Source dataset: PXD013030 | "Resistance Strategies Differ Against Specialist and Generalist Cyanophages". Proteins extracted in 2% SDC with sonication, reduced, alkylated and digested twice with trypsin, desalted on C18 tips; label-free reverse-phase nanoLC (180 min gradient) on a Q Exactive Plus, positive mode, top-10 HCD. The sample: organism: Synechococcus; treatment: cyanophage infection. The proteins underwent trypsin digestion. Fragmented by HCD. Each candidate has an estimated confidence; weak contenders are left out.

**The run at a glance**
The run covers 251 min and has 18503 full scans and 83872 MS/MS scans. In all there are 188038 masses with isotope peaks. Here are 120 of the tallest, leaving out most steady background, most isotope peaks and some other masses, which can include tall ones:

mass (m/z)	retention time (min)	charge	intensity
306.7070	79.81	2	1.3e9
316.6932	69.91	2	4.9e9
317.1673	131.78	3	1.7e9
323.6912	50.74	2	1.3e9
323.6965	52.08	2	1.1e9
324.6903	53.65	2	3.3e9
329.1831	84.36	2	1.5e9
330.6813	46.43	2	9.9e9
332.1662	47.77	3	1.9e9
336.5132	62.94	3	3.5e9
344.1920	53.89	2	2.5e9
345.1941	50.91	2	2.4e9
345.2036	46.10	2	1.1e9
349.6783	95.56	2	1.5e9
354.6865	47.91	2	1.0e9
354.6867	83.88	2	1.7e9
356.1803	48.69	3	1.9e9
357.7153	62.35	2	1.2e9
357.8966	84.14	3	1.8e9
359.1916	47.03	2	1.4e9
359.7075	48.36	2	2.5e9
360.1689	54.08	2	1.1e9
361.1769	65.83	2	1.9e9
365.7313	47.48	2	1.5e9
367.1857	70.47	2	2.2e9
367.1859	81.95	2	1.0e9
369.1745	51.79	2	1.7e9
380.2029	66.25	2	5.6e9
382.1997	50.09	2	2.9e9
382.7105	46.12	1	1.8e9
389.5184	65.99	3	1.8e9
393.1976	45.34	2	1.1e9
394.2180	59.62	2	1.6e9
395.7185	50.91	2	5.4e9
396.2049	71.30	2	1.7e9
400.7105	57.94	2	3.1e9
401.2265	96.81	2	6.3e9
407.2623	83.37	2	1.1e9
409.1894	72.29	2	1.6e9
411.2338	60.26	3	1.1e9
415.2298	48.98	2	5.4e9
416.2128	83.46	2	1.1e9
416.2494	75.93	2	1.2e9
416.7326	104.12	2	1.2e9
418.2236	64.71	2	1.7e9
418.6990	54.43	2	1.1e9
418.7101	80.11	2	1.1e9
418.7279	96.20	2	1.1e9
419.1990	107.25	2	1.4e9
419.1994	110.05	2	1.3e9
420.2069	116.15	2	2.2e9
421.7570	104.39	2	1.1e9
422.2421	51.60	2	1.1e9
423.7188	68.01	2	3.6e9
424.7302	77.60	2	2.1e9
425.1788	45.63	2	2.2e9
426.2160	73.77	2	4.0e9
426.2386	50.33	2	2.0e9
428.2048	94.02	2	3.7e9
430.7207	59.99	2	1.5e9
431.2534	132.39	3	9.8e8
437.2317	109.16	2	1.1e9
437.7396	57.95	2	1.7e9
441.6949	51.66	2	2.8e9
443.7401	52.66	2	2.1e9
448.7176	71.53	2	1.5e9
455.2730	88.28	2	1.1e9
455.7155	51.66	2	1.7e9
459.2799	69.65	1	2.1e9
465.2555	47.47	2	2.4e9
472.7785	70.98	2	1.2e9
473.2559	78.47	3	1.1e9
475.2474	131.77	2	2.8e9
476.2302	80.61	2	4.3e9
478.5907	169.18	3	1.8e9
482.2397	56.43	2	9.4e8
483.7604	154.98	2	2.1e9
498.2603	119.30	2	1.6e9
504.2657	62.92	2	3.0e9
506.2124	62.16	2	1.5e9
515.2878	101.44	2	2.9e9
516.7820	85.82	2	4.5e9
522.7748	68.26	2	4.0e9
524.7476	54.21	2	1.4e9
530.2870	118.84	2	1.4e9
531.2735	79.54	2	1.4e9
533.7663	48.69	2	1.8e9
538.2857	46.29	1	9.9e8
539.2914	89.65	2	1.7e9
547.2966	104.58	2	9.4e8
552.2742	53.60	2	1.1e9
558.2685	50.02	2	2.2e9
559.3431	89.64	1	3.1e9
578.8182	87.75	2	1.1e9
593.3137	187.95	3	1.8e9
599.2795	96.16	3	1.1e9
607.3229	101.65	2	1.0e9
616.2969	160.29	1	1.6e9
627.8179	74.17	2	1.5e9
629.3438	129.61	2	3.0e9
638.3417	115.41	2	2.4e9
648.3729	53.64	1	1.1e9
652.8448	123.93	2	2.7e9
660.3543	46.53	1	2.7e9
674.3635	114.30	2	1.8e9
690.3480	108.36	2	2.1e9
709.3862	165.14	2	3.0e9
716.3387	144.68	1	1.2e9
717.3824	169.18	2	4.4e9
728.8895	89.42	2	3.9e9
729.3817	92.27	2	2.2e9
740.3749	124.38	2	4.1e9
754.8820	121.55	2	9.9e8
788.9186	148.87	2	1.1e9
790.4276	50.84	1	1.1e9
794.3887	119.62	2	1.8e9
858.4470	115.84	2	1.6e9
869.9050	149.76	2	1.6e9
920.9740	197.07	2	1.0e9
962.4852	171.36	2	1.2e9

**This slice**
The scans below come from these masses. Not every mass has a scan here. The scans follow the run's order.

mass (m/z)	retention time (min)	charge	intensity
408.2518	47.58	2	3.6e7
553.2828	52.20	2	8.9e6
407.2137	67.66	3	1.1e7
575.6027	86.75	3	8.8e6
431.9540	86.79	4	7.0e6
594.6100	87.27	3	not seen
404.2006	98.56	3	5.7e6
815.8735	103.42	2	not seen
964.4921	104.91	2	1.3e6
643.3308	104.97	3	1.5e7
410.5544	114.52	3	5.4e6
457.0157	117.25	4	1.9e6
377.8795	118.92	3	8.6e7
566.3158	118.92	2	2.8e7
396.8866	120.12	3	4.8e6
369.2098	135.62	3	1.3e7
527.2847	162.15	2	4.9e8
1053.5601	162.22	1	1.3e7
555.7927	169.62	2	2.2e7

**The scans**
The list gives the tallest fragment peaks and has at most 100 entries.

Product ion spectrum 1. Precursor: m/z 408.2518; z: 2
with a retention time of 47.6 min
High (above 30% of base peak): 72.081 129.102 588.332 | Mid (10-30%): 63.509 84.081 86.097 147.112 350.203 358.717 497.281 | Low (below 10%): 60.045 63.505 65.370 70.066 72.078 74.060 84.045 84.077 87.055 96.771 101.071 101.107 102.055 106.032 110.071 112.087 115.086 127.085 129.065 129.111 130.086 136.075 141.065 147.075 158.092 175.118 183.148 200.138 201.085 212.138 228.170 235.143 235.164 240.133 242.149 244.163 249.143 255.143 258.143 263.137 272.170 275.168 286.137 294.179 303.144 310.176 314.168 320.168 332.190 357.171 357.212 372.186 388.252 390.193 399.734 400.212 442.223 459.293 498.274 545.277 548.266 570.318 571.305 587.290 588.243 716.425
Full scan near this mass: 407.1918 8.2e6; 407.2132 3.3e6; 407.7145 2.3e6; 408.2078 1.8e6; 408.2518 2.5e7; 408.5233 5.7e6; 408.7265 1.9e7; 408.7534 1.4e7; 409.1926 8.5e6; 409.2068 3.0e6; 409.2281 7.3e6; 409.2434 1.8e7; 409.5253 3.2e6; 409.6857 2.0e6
Top hit: VKEALQK
P(correct): 99%
Runners-up: none
Annotation: {"147.112": "y(1)+", "275.168": "y(2)+", "388.252": "y(3)+", "459.293": "y(4)+", "588.332": "y(5)+", "716.425": "y(6)+", "358.717": "y(6)++", "228.170": "b(2)+", "357.212": "b(3)+", "129.102": "y(1)-H2O+", "130.086": "y(1)-NH3+", "258.143": "y(2)-NH3+", "570.318": "y(5)-H2O+", "571.305": "y(5)-NH3+", "350.203": "y(6)-NH3++", "399.734": "p-NH3++", "314.168": "internal-EAL", "72.081": "imm V", "84.045": "imm E-H2O", "84.081": "imm K-NH3", "86.097": "imm L/I", "101.071": "imm Q", "101.107": "imm K", "102.055": "imm E"}

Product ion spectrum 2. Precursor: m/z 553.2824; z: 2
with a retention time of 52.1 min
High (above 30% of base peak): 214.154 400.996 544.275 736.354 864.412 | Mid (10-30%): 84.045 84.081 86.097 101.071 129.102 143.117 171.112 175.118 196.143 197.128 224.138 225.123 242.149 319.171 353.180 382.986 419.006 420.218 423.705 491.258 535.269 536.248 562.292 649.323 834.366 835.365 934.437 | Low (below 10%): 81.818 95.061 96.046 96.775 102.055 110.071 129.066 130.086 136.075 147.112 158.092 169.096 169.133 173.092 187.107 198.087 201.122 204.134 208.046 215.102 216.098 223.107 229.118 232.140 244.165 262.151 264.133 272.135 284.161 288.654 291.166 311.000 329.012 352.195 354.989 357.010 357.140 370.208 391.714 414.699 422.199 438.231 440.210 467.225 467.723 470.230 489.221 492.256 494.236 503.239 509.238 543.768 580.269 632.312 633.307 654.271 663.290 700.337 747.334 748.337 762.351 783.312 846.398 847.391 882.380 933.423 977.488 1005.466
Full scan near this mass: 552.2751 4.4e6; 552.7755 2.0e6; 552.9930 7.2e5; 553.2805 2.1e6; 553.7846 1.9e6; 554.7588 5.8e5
Top hit: QLQSSAATGSR
P(correct): 99%
Runners-up: none
Annotation: {"175.118": "y(1)+", "262.151": "y(2)+", "319.171": "y(3)+", "420.218": "y(4)+", "491.258": "y(5)+", "562.292": "y(6)+", "649.323": "y(7)+", "736.354": "y(8)+", "864.412": "y(9)+", "977.488": "y(10)+", "242.149": "b(2)+", "370.208": "b(3)+", "544.275": "b(5)+", "158.092": "y(1)-NH3+", "846.398": "y(9)-H2O+", "847.391": "y(9)-NH3+", "423.705": "y(9)-H2O++", "224.138": "b(2)-H2O+", "225.123": "b(2)-NH3+", "352.195": "b(3)-H2O+", "353.180": "b(3)-NH3+", "440.210": "b(4)-NH3+", "101.071": "a(1)+", "214.154": "a(2)+", "173.092": "internal-AT", "198.087": "internal-QS-H2O", "216.098": "internal-QS", "84.045": "imm Q-NH3", "86.097": "imm L/I"}

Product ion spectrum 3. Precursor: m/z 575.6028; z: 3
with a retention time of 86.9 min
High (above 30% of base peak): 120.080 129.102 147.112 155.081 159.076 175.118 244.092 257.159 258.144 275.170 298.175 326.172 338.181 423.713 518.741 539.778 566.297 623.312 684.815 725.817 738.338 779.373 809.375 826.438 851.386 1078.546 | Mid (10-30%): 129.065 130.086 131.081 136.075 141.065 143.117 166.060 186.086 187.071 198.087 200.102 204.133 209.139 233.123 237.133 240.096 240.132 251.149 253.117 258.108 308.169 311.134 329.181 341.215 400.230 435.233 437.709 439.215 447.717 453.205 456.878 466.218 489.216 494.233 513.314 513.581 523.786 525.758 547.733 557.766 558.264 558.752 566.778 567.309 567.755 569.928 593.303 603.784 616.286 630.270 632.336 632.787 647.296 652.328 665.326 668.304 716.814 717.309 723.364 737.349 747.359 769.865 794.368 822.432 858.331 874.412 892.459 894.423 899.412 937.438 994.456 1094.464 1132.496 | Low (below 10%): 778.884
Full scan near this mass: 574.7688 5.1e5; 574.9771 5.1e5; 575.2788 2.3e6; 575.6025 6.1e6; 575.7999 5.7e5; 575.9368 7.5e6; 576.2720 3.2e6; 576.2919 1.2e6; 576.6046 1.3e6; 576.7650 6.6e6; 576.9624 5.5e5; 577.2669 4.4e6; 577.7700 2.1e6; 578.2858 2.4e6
Top hit: GEGIHVSGHGFQEDQK
P(correct): 99%
Runners-up: none
Annotation: {"147.112": "y(1)+", "275.170": "y(2)+", "647.296": "y(5)+", "794.368": "y(6)+", "851.386": "y(7)+", "1132.496": "y(10)+", "616.286": "y(11)++", "684.815": "y(12)++", "769.865": "y(14)++", "513.581": "y(14)+++", "187.071": "b(2)+", "244.092": "b(3)+", "494.233": "b(5)+", "593.303": "b(6)+", "737.349": "b(8)+", "874.412": "b(9)+", "437.709": "b(9)++", "466.218": "b(10)++", "603.784": "b(12)++", "668.304": "b(13)++", "725.817": "b(14)++", "129.102": "y(1)-H2O+", "130.086": "y(1)-NH3+", "257.159": "y(2)-H2O+", "258.144": "y(2)-NH3+", "630.270": "y(5)-NH3+", "716.814": "b(14)-H2O++", "717.309": "b(14)-NH3++", "159.076": "a(2)+", "569.928": "p-NH3+++", "308.169": "internal-GIH", "120.080": "imm F"}

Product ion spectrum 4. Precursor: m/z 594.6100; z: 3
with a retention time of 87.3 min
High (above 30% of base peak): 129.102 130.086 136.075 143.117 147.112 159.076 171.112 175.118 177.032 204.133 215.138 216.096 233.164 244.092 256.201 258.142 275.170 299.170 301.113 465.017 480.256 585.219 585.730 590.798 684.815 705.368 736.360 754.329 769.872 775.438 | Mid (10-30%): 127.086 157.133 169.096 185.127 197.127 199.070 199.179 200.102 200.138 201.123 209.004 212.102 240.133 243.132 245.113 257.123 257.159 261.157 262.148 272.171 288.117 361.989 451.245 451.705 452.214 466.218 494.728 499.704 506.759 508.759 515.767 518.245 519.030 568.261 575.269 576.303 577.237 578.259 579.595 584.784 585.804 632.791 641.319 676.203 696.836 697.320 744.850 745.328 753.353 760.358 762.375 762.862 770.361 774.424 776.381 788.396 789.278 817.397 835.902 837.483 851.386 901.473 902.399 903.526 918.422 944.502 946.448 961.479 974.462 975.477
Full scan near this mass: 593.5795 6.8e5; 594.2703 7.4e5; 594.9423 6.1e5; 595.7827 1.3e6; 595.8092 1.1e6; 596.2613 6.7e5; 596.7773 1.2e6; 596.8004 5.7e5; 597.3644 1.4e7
Relative to scan 3, this peptide measures about 57.02 Da heavier. Recurring here: that scan's y(1)+, y(2)+, y(7)+, y(12)++ and y(14)++. Moved by the same mass, divided by the ion's charge: scan 3's b(2)+ to 244.092, b(3)+ to 301.113, b(9)++ to 466.218, b(10)++ to 494.728, b(14)++ to 754.329.
Top hit: (+57.02)-GEGIHVSGHGFQEDQK
P(correct): 70%
Runners-up: something else 30%
Annotation: {"147.112": "y(1)+", "275.170": "y(2)+", "851.386": "y(7)+", "684.815": "y(12)++", "769.872": "y(14)++", "244.092": "b(2)+", "301.113": "b(3)+", "466.218": "b(9)++", "494.728": "b(10)++", "568.261": "b(11)++", "754.329": "b(14)++", "129.102": "y(1)-H2O+", "130.086": "y(1)-NH3+", "257.159": "y(2)-H2O+", "258.142": "y(2)-NH3+", "745.328": "b(14)-H2O++", "216.096": "a(2)+"}

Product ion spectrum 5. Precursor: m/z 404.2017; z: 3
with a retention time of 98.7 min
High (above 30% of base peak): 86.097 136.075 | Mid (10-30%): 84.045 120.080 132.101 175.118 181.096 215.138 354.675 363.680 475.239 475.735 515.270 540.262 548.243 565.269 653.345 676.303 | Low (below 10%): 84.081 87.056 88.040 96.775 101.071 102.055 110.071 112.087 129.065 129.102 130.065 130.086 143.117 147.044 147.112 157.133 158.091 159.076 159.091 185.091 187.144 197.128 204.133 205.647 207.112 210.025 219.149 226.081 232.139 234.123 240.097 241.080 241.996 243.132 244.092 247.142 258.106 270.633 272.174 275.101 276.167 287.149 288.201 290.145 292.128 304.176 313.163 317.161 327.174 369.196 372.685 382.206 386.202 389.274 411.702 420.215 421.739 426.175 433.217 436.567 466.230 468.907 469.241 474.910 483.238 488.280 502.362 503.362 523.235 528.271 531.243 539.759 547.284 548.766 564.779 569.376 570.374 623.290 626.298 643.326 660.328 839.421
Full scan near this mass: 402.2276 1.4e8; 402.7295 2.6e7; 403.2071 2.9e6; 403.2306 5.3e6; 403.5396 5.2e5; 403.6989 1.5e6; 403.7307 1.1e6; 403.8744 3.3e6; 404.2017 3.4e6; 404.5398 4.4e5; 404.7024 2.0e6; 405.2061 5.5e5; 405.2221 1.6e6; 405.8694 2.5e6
Top hit: QKDWLLDVR, carrying a potassium ion in place of a proton (+37.956 Da) at an undetermined site
P(correct): 60%
Runners-up: something else 40%
Annotation: {"175.118": "y(1)+", "540.262": "y(4)+", "270.633": "y(4)++", "653.345": "y(5)+", "327.174": "y(5)++", "839.421": "y(6)+", "420.215": "y(6)++", "158.091": "y(1)-NH3+", "523.235": "y(4)-NH3+", "411.702": "y(6)-NH3++", "120.080": "b(2)-H2O++", "101.071": "a(1)+", "84.045": "imm Q-NH3", "84.081": "imm K-NH3", "86.097": "imm L/I", "88.040": "imm D", "112.087": "imm R-NH3", "159.091": "imm W"}

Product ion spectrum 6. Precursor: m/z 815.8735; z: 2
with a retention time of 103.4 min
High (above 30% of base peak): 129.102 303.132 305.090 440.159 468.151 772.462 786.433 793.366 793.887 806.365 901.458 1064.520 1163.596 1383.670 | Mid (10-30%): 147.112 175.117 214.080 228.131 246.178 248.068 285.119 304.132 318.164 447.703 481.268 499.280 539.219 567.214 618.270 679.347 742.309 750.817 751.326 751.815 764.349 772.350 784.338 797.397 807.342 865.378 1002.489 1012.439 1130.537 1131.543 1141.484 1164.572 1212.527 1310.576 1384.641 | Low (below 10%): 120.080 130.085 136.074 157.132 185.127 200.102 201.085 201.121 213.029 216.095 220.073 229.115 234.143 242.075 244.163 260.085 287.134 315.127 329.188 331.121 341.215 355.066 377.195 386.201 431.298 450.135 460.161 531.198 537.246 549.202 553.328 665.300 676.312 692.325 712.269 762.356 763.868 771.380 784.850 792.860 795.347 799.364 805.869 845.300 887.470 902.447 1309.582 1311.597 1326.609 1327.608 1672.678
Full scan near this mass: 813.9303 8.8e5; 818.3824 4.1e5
Top hit: SC(+57.02)GYVYDPEEGVKK
P(correct): 98%
Runners-up: none
Annotation: {"147.112": "y(1)+", "431.298": "y(4)+", "786.433": "y(7)+", "901.458": "y(8)+", "1064.520": "y(9)+", "1163.596": "y(10)+", "1383.670": "y(12)+", "772.350": "y(13)++", "248.068": "b(2)+", "305.090": "b(3)+", "468.151": "b(4)+", "567.214": "b(5)+", "845.300": "b(7)+", "129.102": "y(1)-H2O+", "130.085": "y(1)-NH3+", "450.135": "b(4)-H2O+", "549.202": "b(5)-H2O+", "712.269": "b(6)-H2O+", "220.073": "a(2)+", "440.159": "a(4)+", "136.074": "imm Y"}

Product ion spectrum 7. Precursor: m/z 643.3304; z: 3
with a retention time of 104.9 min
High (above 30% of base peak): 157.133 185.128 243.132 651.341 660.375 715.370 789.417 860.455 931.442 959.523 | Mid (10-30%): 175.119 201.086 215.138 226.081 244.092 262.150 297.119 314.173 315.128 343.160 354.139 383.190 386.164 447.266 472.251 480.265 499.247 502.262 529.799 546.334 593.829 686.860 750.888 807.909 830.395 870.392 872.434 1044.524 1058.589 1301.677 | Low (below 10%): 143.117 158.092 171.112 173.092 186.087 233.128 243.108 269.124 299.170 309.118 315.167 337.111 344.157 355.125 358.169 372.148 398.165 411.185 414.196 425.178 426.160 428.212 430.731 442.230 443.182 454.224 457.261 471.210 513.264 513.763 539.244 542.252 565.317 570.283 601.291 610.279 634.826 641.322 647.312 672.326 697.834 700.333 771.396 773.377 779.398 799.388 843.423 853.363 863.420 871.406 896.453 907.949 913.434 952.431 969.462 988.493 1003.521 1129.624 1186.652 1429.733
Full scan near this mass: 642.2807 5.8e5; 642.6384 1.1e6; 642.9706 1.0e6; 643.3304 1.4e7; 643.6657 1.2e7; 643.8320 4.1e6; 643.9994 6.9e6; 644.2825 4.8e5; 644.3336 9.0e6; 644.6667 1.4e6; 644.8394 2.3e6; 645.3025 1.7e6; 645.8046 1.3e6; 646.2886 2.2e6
Top hit: unknown

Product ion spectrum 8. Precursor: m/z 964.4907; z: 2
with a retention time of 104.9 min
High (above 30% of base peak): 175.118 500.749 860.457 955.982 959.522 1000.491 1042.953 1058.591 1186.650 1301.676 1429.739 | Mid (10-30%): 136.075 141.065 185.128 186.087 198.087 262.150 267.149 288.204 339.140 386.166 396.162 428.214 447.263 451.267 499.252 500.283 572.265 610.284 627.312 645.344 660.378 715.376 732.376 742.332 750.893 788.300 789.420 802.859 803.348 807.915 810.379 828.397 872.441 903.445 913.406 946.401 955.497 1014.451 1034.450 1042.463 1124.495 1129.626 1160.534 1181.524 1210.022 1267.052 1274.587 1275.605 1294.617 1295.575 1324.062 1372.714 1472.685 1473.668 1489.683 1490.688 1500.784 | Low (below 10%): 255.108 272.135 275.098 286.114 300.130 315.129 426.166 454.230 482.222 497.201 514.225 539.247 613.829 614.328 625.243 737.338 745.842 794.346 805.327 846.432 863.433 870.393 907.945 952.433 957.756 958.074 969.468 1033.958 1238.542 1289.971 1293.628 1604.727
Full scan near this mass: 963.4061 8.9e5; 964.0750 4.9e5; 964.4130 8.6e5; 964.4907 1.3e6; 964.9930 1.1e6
Top hit: IAENAGANGAVVAENVK(+58.01)SR
P(correct): 35%
Runners-up: something else 65%
Annotation: {"175.118": "y(1)+", "262.150": "y(2)+", "1301.676": "y(12)+", "1372.714": "y(13)+", "1429.739": "y(14)+", "715.376": "y(14)++", "1500.784": "y(15)+", "750.893": "y(15)++", "807.915": "y(16)++", "872.441": "y(17)++", "907.945": "y(18)++", "185.128": "b(2)+", "428.214": "b(4)+", "499.252": "b(5)+", "627.312": "b(7)+", "863.433": "y(17)-H2O++", "482.222": "b(5)-NH3+", "539.247": "b(6)-NH3+", "610.284": "b(7)-NH3+", "955.497": "p-H2O++", "955.982": "p-NH3++", "300.130": "internal-GANG", "315.129": "internal-AEN", "386.166": "internal-AENA"}

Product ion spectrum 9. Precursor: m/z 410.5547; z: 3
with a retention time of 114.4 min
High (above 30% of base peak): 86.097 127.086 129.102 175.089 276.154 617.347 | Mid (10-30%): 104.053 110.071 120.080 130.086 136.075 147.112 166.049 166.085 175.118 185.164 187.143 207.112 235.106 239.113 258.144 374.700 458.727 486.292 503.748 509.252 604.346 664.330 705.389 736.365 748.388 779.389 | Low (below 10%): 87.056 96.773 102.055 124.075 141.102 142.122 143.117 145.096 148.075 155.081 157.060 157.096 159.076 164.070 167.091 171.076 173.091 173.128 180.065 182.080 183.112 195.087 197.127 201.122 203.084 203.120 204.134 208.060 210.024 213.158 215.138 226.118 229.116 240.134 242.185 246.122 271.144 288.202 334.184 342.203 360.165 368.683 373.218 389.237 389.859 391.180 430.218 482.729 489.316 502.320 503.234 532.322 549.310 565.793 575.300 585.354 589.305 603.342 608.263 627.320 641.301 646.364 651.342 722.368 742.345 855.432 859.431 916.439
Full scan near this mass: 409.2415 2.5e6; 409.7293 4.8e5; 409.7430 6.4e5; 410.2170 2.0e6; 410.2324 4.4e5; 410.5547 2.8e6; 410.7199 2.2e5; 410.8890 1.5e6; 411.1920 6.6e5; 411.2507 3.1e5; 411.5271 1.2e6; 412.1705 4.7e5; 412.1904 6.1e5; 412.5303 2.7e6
Top hit: VLTHGFALDEK
P(correct): 99%
Runners-up: none
Annotation: {"147.112": "y(1)+", "276.154": "y(2)+", "391.180": "y(3)+", "575.300": "y(5)+", "722.368": "y(6)+", "779.389": "y(7)+", "916.439": "y(8)+", "458.727": "y(8)++", "509.252": "y(9)++", "565.793": "y(10)++", "213.158": "b(2)+", "129.102": "y(1)-H2O+", "130.086": "y(1)-NH3+", "258.144": "y(2)-H2O+", "185.164": "a(2)+", "86.097": "imm L/I", "102.055": "imm E", "110.071": "imm H", "120.080": "imm F"}

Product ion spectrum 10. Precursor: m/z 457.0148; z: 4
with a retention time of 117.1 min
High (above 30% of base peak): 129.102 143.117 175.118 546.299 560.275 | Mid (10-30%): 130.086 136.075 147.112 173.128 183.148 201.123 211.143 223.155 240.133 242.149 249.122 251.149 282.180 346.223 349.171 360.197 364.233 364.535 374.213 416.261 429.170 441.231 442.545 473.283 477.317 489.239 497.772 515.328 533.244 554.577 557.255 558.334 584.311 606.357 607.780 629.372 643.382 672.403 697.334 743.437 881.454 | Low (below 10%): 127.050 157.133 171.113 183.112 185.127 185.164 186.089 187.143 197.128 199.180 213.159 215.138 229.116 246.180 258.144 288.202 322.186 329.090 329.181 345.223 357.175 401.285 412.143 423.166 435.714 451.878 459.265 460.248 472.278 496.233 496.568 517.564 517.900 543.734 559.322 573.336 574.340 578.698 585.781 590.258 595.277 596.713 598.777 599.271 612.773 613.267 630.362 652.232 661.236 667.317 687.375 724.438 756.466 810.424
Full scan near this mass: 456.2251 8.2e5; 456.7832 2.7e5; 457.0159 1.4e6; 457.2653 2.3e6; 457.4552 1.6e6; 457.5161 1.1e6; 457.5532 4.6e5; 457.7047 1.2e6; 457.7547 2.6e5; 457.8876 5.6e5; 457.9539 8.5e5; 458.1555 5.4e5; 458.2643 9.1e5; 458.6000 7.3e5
Top hit: HLLLEKPIALHADQAR
P(correct): 99%
Runners-up: none
Annotation: {"175.118": "y(1)+", "374.213": "y(3)+", "489.239": "y(4)+", "560.275": "y(5)+", "697.334": "y(6)+", "349.171": "y(6)++", "810.424": "y(7)+", "881.454": "y(8)+", "441.231": "y(8)++", "497.772": "y(9)++", "546.299": "y(10)++", "364.535": "y(10)+++", "251.149": "b(2)+", "364.233": "b(3)+", "477.317": "b(4)+", "606.357": "b(5)+", "346.223": "b(3)-H2O+", "223.155": "a(2)+", "282.180": "internal-PIA", "322.186": "internal-ALH"}

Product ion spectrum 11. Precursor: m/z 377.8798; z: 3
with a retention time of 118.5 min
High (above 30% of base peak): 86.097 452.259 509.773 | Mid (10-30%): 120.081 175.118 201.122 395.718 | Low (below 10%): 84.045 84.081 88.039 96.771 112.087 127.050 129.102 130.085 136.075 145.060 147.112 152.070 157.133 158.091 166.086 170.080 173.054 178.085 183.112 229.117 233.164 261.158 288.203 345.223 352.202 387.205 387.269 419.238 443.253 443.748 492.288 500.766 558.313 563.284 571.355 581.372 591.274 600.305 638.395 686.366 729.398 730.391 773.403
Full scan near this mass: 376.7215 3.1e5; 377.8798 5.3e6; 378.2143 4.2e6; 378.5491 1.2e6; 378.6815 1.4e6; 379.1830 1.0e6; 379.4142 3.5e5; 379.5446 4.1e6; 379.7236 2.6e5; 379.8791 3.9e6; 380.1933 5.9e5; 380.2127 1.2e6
Top hit: IDLSQRPFR
P(correct): 99%
Runners-up: none
Annotation: {"175.118": "y(1)+", "419.238": "y(3)+", "352.202": "y(5)++", "395.718": "y(6)++", "452.259": "y(7)++", "509.773": "y(8)++", "229.117": "b(2)+", "158.091": "y(1)-NH3+", "558.313": "y(4)-NH3+", "686.366": "y(5)-NH3+", "773.403": "y(6)-NH3+", "387.205": "y(6)-NH3++", "443.253": "y(7)-H2O++", "443.748": "y(7)-NH3++", "500.766": "y(8)-H2O++", "201.122": "a(2)+", "84.045": "imm Q-NH3", "86.097": "imm L/I", "88.039": "imm D", "112.087": "imm R-NH3", "120.081": "imm F"}

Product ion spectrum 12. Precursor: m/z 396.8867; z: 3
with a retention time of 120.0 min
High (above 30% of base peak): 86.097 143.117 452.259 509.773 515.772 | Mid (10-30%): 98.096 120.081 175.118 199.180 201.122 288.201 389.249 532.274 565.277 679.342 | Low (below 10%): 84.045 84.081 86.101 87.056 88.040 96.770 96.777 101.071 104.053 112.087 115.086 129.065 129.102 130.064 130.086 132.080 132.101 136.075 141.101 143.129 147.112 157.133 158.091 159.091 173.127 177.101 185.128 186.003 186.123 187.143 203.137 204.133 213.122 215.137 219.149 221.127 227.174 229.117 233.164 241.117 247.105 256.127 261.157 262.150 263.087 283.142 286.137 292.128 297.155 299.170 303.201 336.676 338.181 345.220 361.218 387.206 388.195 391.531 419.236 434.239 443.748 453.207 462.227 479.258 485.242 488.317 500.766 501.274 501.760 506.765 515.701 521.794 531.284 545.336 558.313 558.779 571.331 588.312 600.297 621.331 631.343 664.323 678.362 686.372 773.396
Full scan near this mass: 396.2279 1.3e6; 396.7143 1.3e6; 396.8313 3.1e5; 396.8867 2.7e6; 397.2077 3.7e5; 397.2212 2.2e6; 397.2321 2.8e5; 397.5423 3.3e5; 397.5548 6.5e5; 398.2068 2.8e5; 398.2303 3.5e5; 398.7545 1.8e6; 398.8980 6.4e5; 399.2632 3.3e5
Against scan 11, the neutral mass is about 57.02 Da heavier. Recurring here: that scan's y(1)+, y(3)+, y(7)++ and y(8)++. Shifted by that mass: that scan's b(2)+ to 286.137.
Top hit: (+57.02)-IDLSQRPFR
P(correct): 90%
Runners-up: none
Annotation: {"175.118": "y(1)+", "419.236": "y(3)+", "452.259": "y(7)++", "509.773": "y(8)++", "286.137": "b(2)+", "434.239": "b(7)++", "158.091": "y(1)-NH3+", "558.313": "y(4)-NH3+", "686.372": "y(5)-NH3+", "773.396": "y(6)-NH3+", "387.206": "y(6)-NH3++", "443.748": "y(7)-NH3++", "500.766": "y(8)-H2O++", "143.117": "a(1)+", "173.127": "internal-LS-CO", "201.122": "internal-LS", "229.117": "internal-DL", "84.045": "imm Q-NH3", "86.097": "imm L/I", "88.040": "imm D", "101.071": "imm Q", "112.087": "imm R-NH3", "120.081": "imm F"}

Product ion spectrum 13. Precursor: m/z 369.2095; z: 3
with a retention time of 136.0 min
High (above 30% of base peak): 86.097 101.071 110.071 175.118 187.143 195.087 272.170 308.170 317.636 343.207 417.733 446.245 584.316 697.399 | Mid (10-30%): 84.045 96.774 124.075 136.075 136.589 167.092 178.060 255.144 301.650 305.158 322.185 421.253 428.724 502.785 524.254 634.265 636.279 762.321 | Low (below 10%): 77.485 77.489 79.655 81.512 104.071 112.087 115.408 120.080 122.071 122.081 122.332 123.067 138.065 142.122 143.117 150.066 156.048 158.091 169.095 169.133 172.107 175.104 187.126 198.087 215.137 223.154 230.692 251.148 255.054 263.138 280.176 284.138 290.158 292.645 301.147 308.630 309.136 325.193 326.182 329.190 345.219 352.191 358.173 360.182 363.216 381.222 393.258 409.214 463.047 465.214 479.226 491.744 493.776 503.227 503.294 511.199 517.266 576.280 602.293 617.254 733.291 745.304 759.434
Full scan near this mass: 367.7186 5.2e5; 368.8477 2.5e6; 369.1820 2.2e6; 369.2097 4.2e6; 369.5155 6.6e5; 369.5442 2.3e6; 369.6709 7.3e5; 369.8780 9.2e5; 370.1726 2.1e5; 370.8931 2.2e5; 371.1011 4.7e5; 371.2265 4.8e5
Top hit: TLGHIYVFR
P(correct): 99%
Runners-up: none
Annotation: {"175.118": "y(1)+", "322.185": "y(2)+", "421.253": "y(3)+", "584.316": "y(4)+", "697.399": "y(5)+", "417.733": "y(6)++", "446.245": "y(7)++", "502.785": "y(8)++", "215.137": "b(2)+", "409.214": "b(4)+", "158.091": "y(1)-NH3+", "305.158": "y(2)-NH3+", "187.143": "a(2)+", "381.222": "a(4)+", "167.092": "internal-GH-CO", "195.087": "internal-GH", "223.154": "internal-HI-CO", "251.148": "internal-HI", "263.138": "internal-YV", "308.170": "internal-LGH", "86.097": "imm L/I", "110.071": "imm H", "112.087": "imm R-NH3", "120.080": "imm F", "136.075": "imm Y"}

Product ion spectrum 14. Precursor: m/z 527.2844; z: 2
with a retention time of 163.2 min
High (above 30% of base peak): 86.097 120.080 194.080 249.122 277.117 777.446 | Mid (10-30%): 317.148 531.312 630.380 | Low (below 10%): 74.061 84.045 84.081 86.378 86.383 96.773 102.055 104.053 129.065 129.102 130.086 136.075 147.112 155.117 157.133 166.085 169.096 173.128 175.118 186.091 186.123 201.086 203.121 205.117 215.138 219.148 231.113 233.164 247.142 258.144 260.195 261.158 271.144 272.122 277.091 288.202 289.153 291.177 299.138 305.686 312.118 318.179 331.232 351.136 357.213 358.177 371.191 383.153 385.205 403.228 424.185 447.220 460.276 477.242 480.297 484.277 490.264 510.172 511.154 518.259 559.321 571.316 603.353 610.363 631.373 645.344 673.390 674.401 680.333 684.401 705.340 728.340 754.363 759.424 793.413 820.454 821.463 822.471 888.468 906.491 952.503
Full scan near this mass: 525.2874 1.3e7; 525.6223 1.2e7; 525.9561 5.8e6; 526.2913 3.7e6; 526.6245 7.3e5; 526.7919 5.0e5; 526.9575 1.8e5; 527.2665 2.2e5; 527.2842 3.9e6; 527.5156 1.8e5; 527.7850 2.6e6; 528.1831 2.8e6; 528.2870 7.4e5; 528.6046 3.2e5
Top hit: FEFVAEAIK
P(correct): 99%
Runners-up: none
Annotation: {"147.112": "y(1)+", "260.195": "y(2)+", "331.232": "y(3)+", "460.276": "y(4)+", "531.312": "y(5)+", "630.380": "y(6)+", "777.446": "y(7)+", "906.491": "y(8)+", "277.117": "b(2)+", "424.185": "b(3)+", "129.102": "y(1)-H2O+", "130.086": "y(1)-NH3+", "249.122": "a(2)+", "201.086": "internal-AE", "219.148": "internal-FV-CO", "247.142": "internal-FV", "272.122": "internal-AEA", "318.179": "internal-FVA", "371.191": "internal-VAEA", "385.205": "internal-AEAI", "447.220": "internal-EFVA", "84.045": "imm E-H2O", "84.081": "imm K-NH3", "86.097": "imm L/I", "102.055": "imm E", "120.080": "imm F"}

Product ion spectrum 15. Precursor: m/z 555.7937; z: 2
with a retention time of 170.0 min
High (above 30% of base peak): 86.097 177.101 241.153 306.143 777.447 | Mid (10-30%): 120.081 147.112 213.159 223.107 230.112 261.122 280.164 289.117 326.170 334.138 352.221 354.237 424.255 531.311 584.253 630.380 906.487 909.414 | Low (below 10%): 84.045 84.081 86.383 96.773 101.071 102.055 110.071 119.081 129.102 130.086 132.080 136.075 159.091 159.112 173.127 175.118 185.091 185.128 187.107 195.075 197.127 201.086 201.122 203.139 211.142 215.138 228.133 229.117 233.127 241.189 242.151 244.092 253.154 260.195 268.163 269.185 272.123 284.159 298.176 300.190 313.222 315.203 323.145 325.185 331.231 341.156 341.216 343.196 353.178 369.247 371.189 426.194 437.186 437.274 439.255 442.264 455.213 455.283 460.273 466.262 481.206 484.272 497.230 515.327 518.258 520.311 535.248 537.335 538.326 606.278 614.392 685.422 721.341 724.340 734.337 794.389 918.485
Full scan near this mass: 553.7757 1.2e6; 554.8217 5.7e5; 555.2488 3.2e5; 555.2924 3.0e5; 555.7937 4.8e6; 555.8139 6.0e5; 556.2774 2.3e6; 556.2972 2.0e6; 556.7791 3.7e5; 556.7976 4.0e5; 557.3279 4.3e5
Against scan 14, the neutral mass is about 57.02 Da heavier. Recurring here: scan 14's y(1)+, y(2)+, y(3)+, y(4)+, y(5)+, y(6)+, y(7)+ and y(8)+. Shifted by that mass: scan 14's b(2)+ to 334.138, b(3)+ to 481.206.
Top hit: (+57.02)-FEFVAEAIK
P(correct): 85%
Runners-up: something else 15%
Annotation: {"147.112": "y(1)+", "260.195": "y(2)+", "331.231": "y(3)+", "460.273": "y(4)+", "531.311": "y(5)+", "630.380": "y(6)+", "777.447": "y(7)+", "906.487": "y(8)+", "334.138": "b(2)+", "481.206": "b(3)+", "129.102": "y(1)-H2O+", "130.086": "y(1)-NH3+", "313.222": "y(3)-H2O+", "442.264": "y(4)-H2O+", "177.101": "a(1)+", "306.143": "a(2)+", "185.128": "internal-AI", "201.086": "internal-AE", "272.123": "internal-AEA", "371.189": "internal-VAEA", "84.045": "imm E-H2O", "84.081": "imm K-NH3", "86.097": "imm L/I", "102.055": "imm E", "120.081": "imm F"}

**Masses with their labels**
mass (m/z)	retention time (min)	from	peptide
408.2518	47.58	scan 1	VKEALQK
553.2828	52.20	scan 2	QLQSSAATGSR
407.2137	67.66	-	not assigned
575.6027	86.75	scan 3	GEGIHVSGHGFQEDQK
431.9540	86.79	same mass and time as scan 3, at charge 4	GEGIHVSGHGFQEDQK
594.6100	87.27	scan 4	(+57.02)-GEGIHVSGHGFQEDQK (uncertain)
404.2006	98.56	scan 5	QKDWLLDVR and a potassium ion in place of a proton (+37.956 Da), position not fixed by the fragments (uncertain)
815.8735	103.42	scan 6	SC(+57.02)GYVYDPEEGVKK
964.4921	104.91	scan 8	IAENAGANGAVVAENVK(+58.01)SR (only a guess)
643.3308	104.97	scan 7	not assigned
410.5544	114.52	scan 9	VLTHGFALDEK
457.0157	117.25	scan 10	HLLLEKPIALHADQAR
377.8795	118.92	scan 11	IDLSQRPFR
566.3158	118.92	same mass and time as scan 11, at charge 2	IDLSQRPFR
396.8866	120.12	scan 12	(+57.02)-IDLSQRPFR
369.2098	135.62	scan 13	TLGHIYVFR
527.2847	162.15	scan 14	FEFVAEAIK
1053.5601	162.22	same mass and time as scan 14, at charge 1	FEFVAEAIK
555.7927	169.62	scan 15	(+57.02)-FEFVAEAIK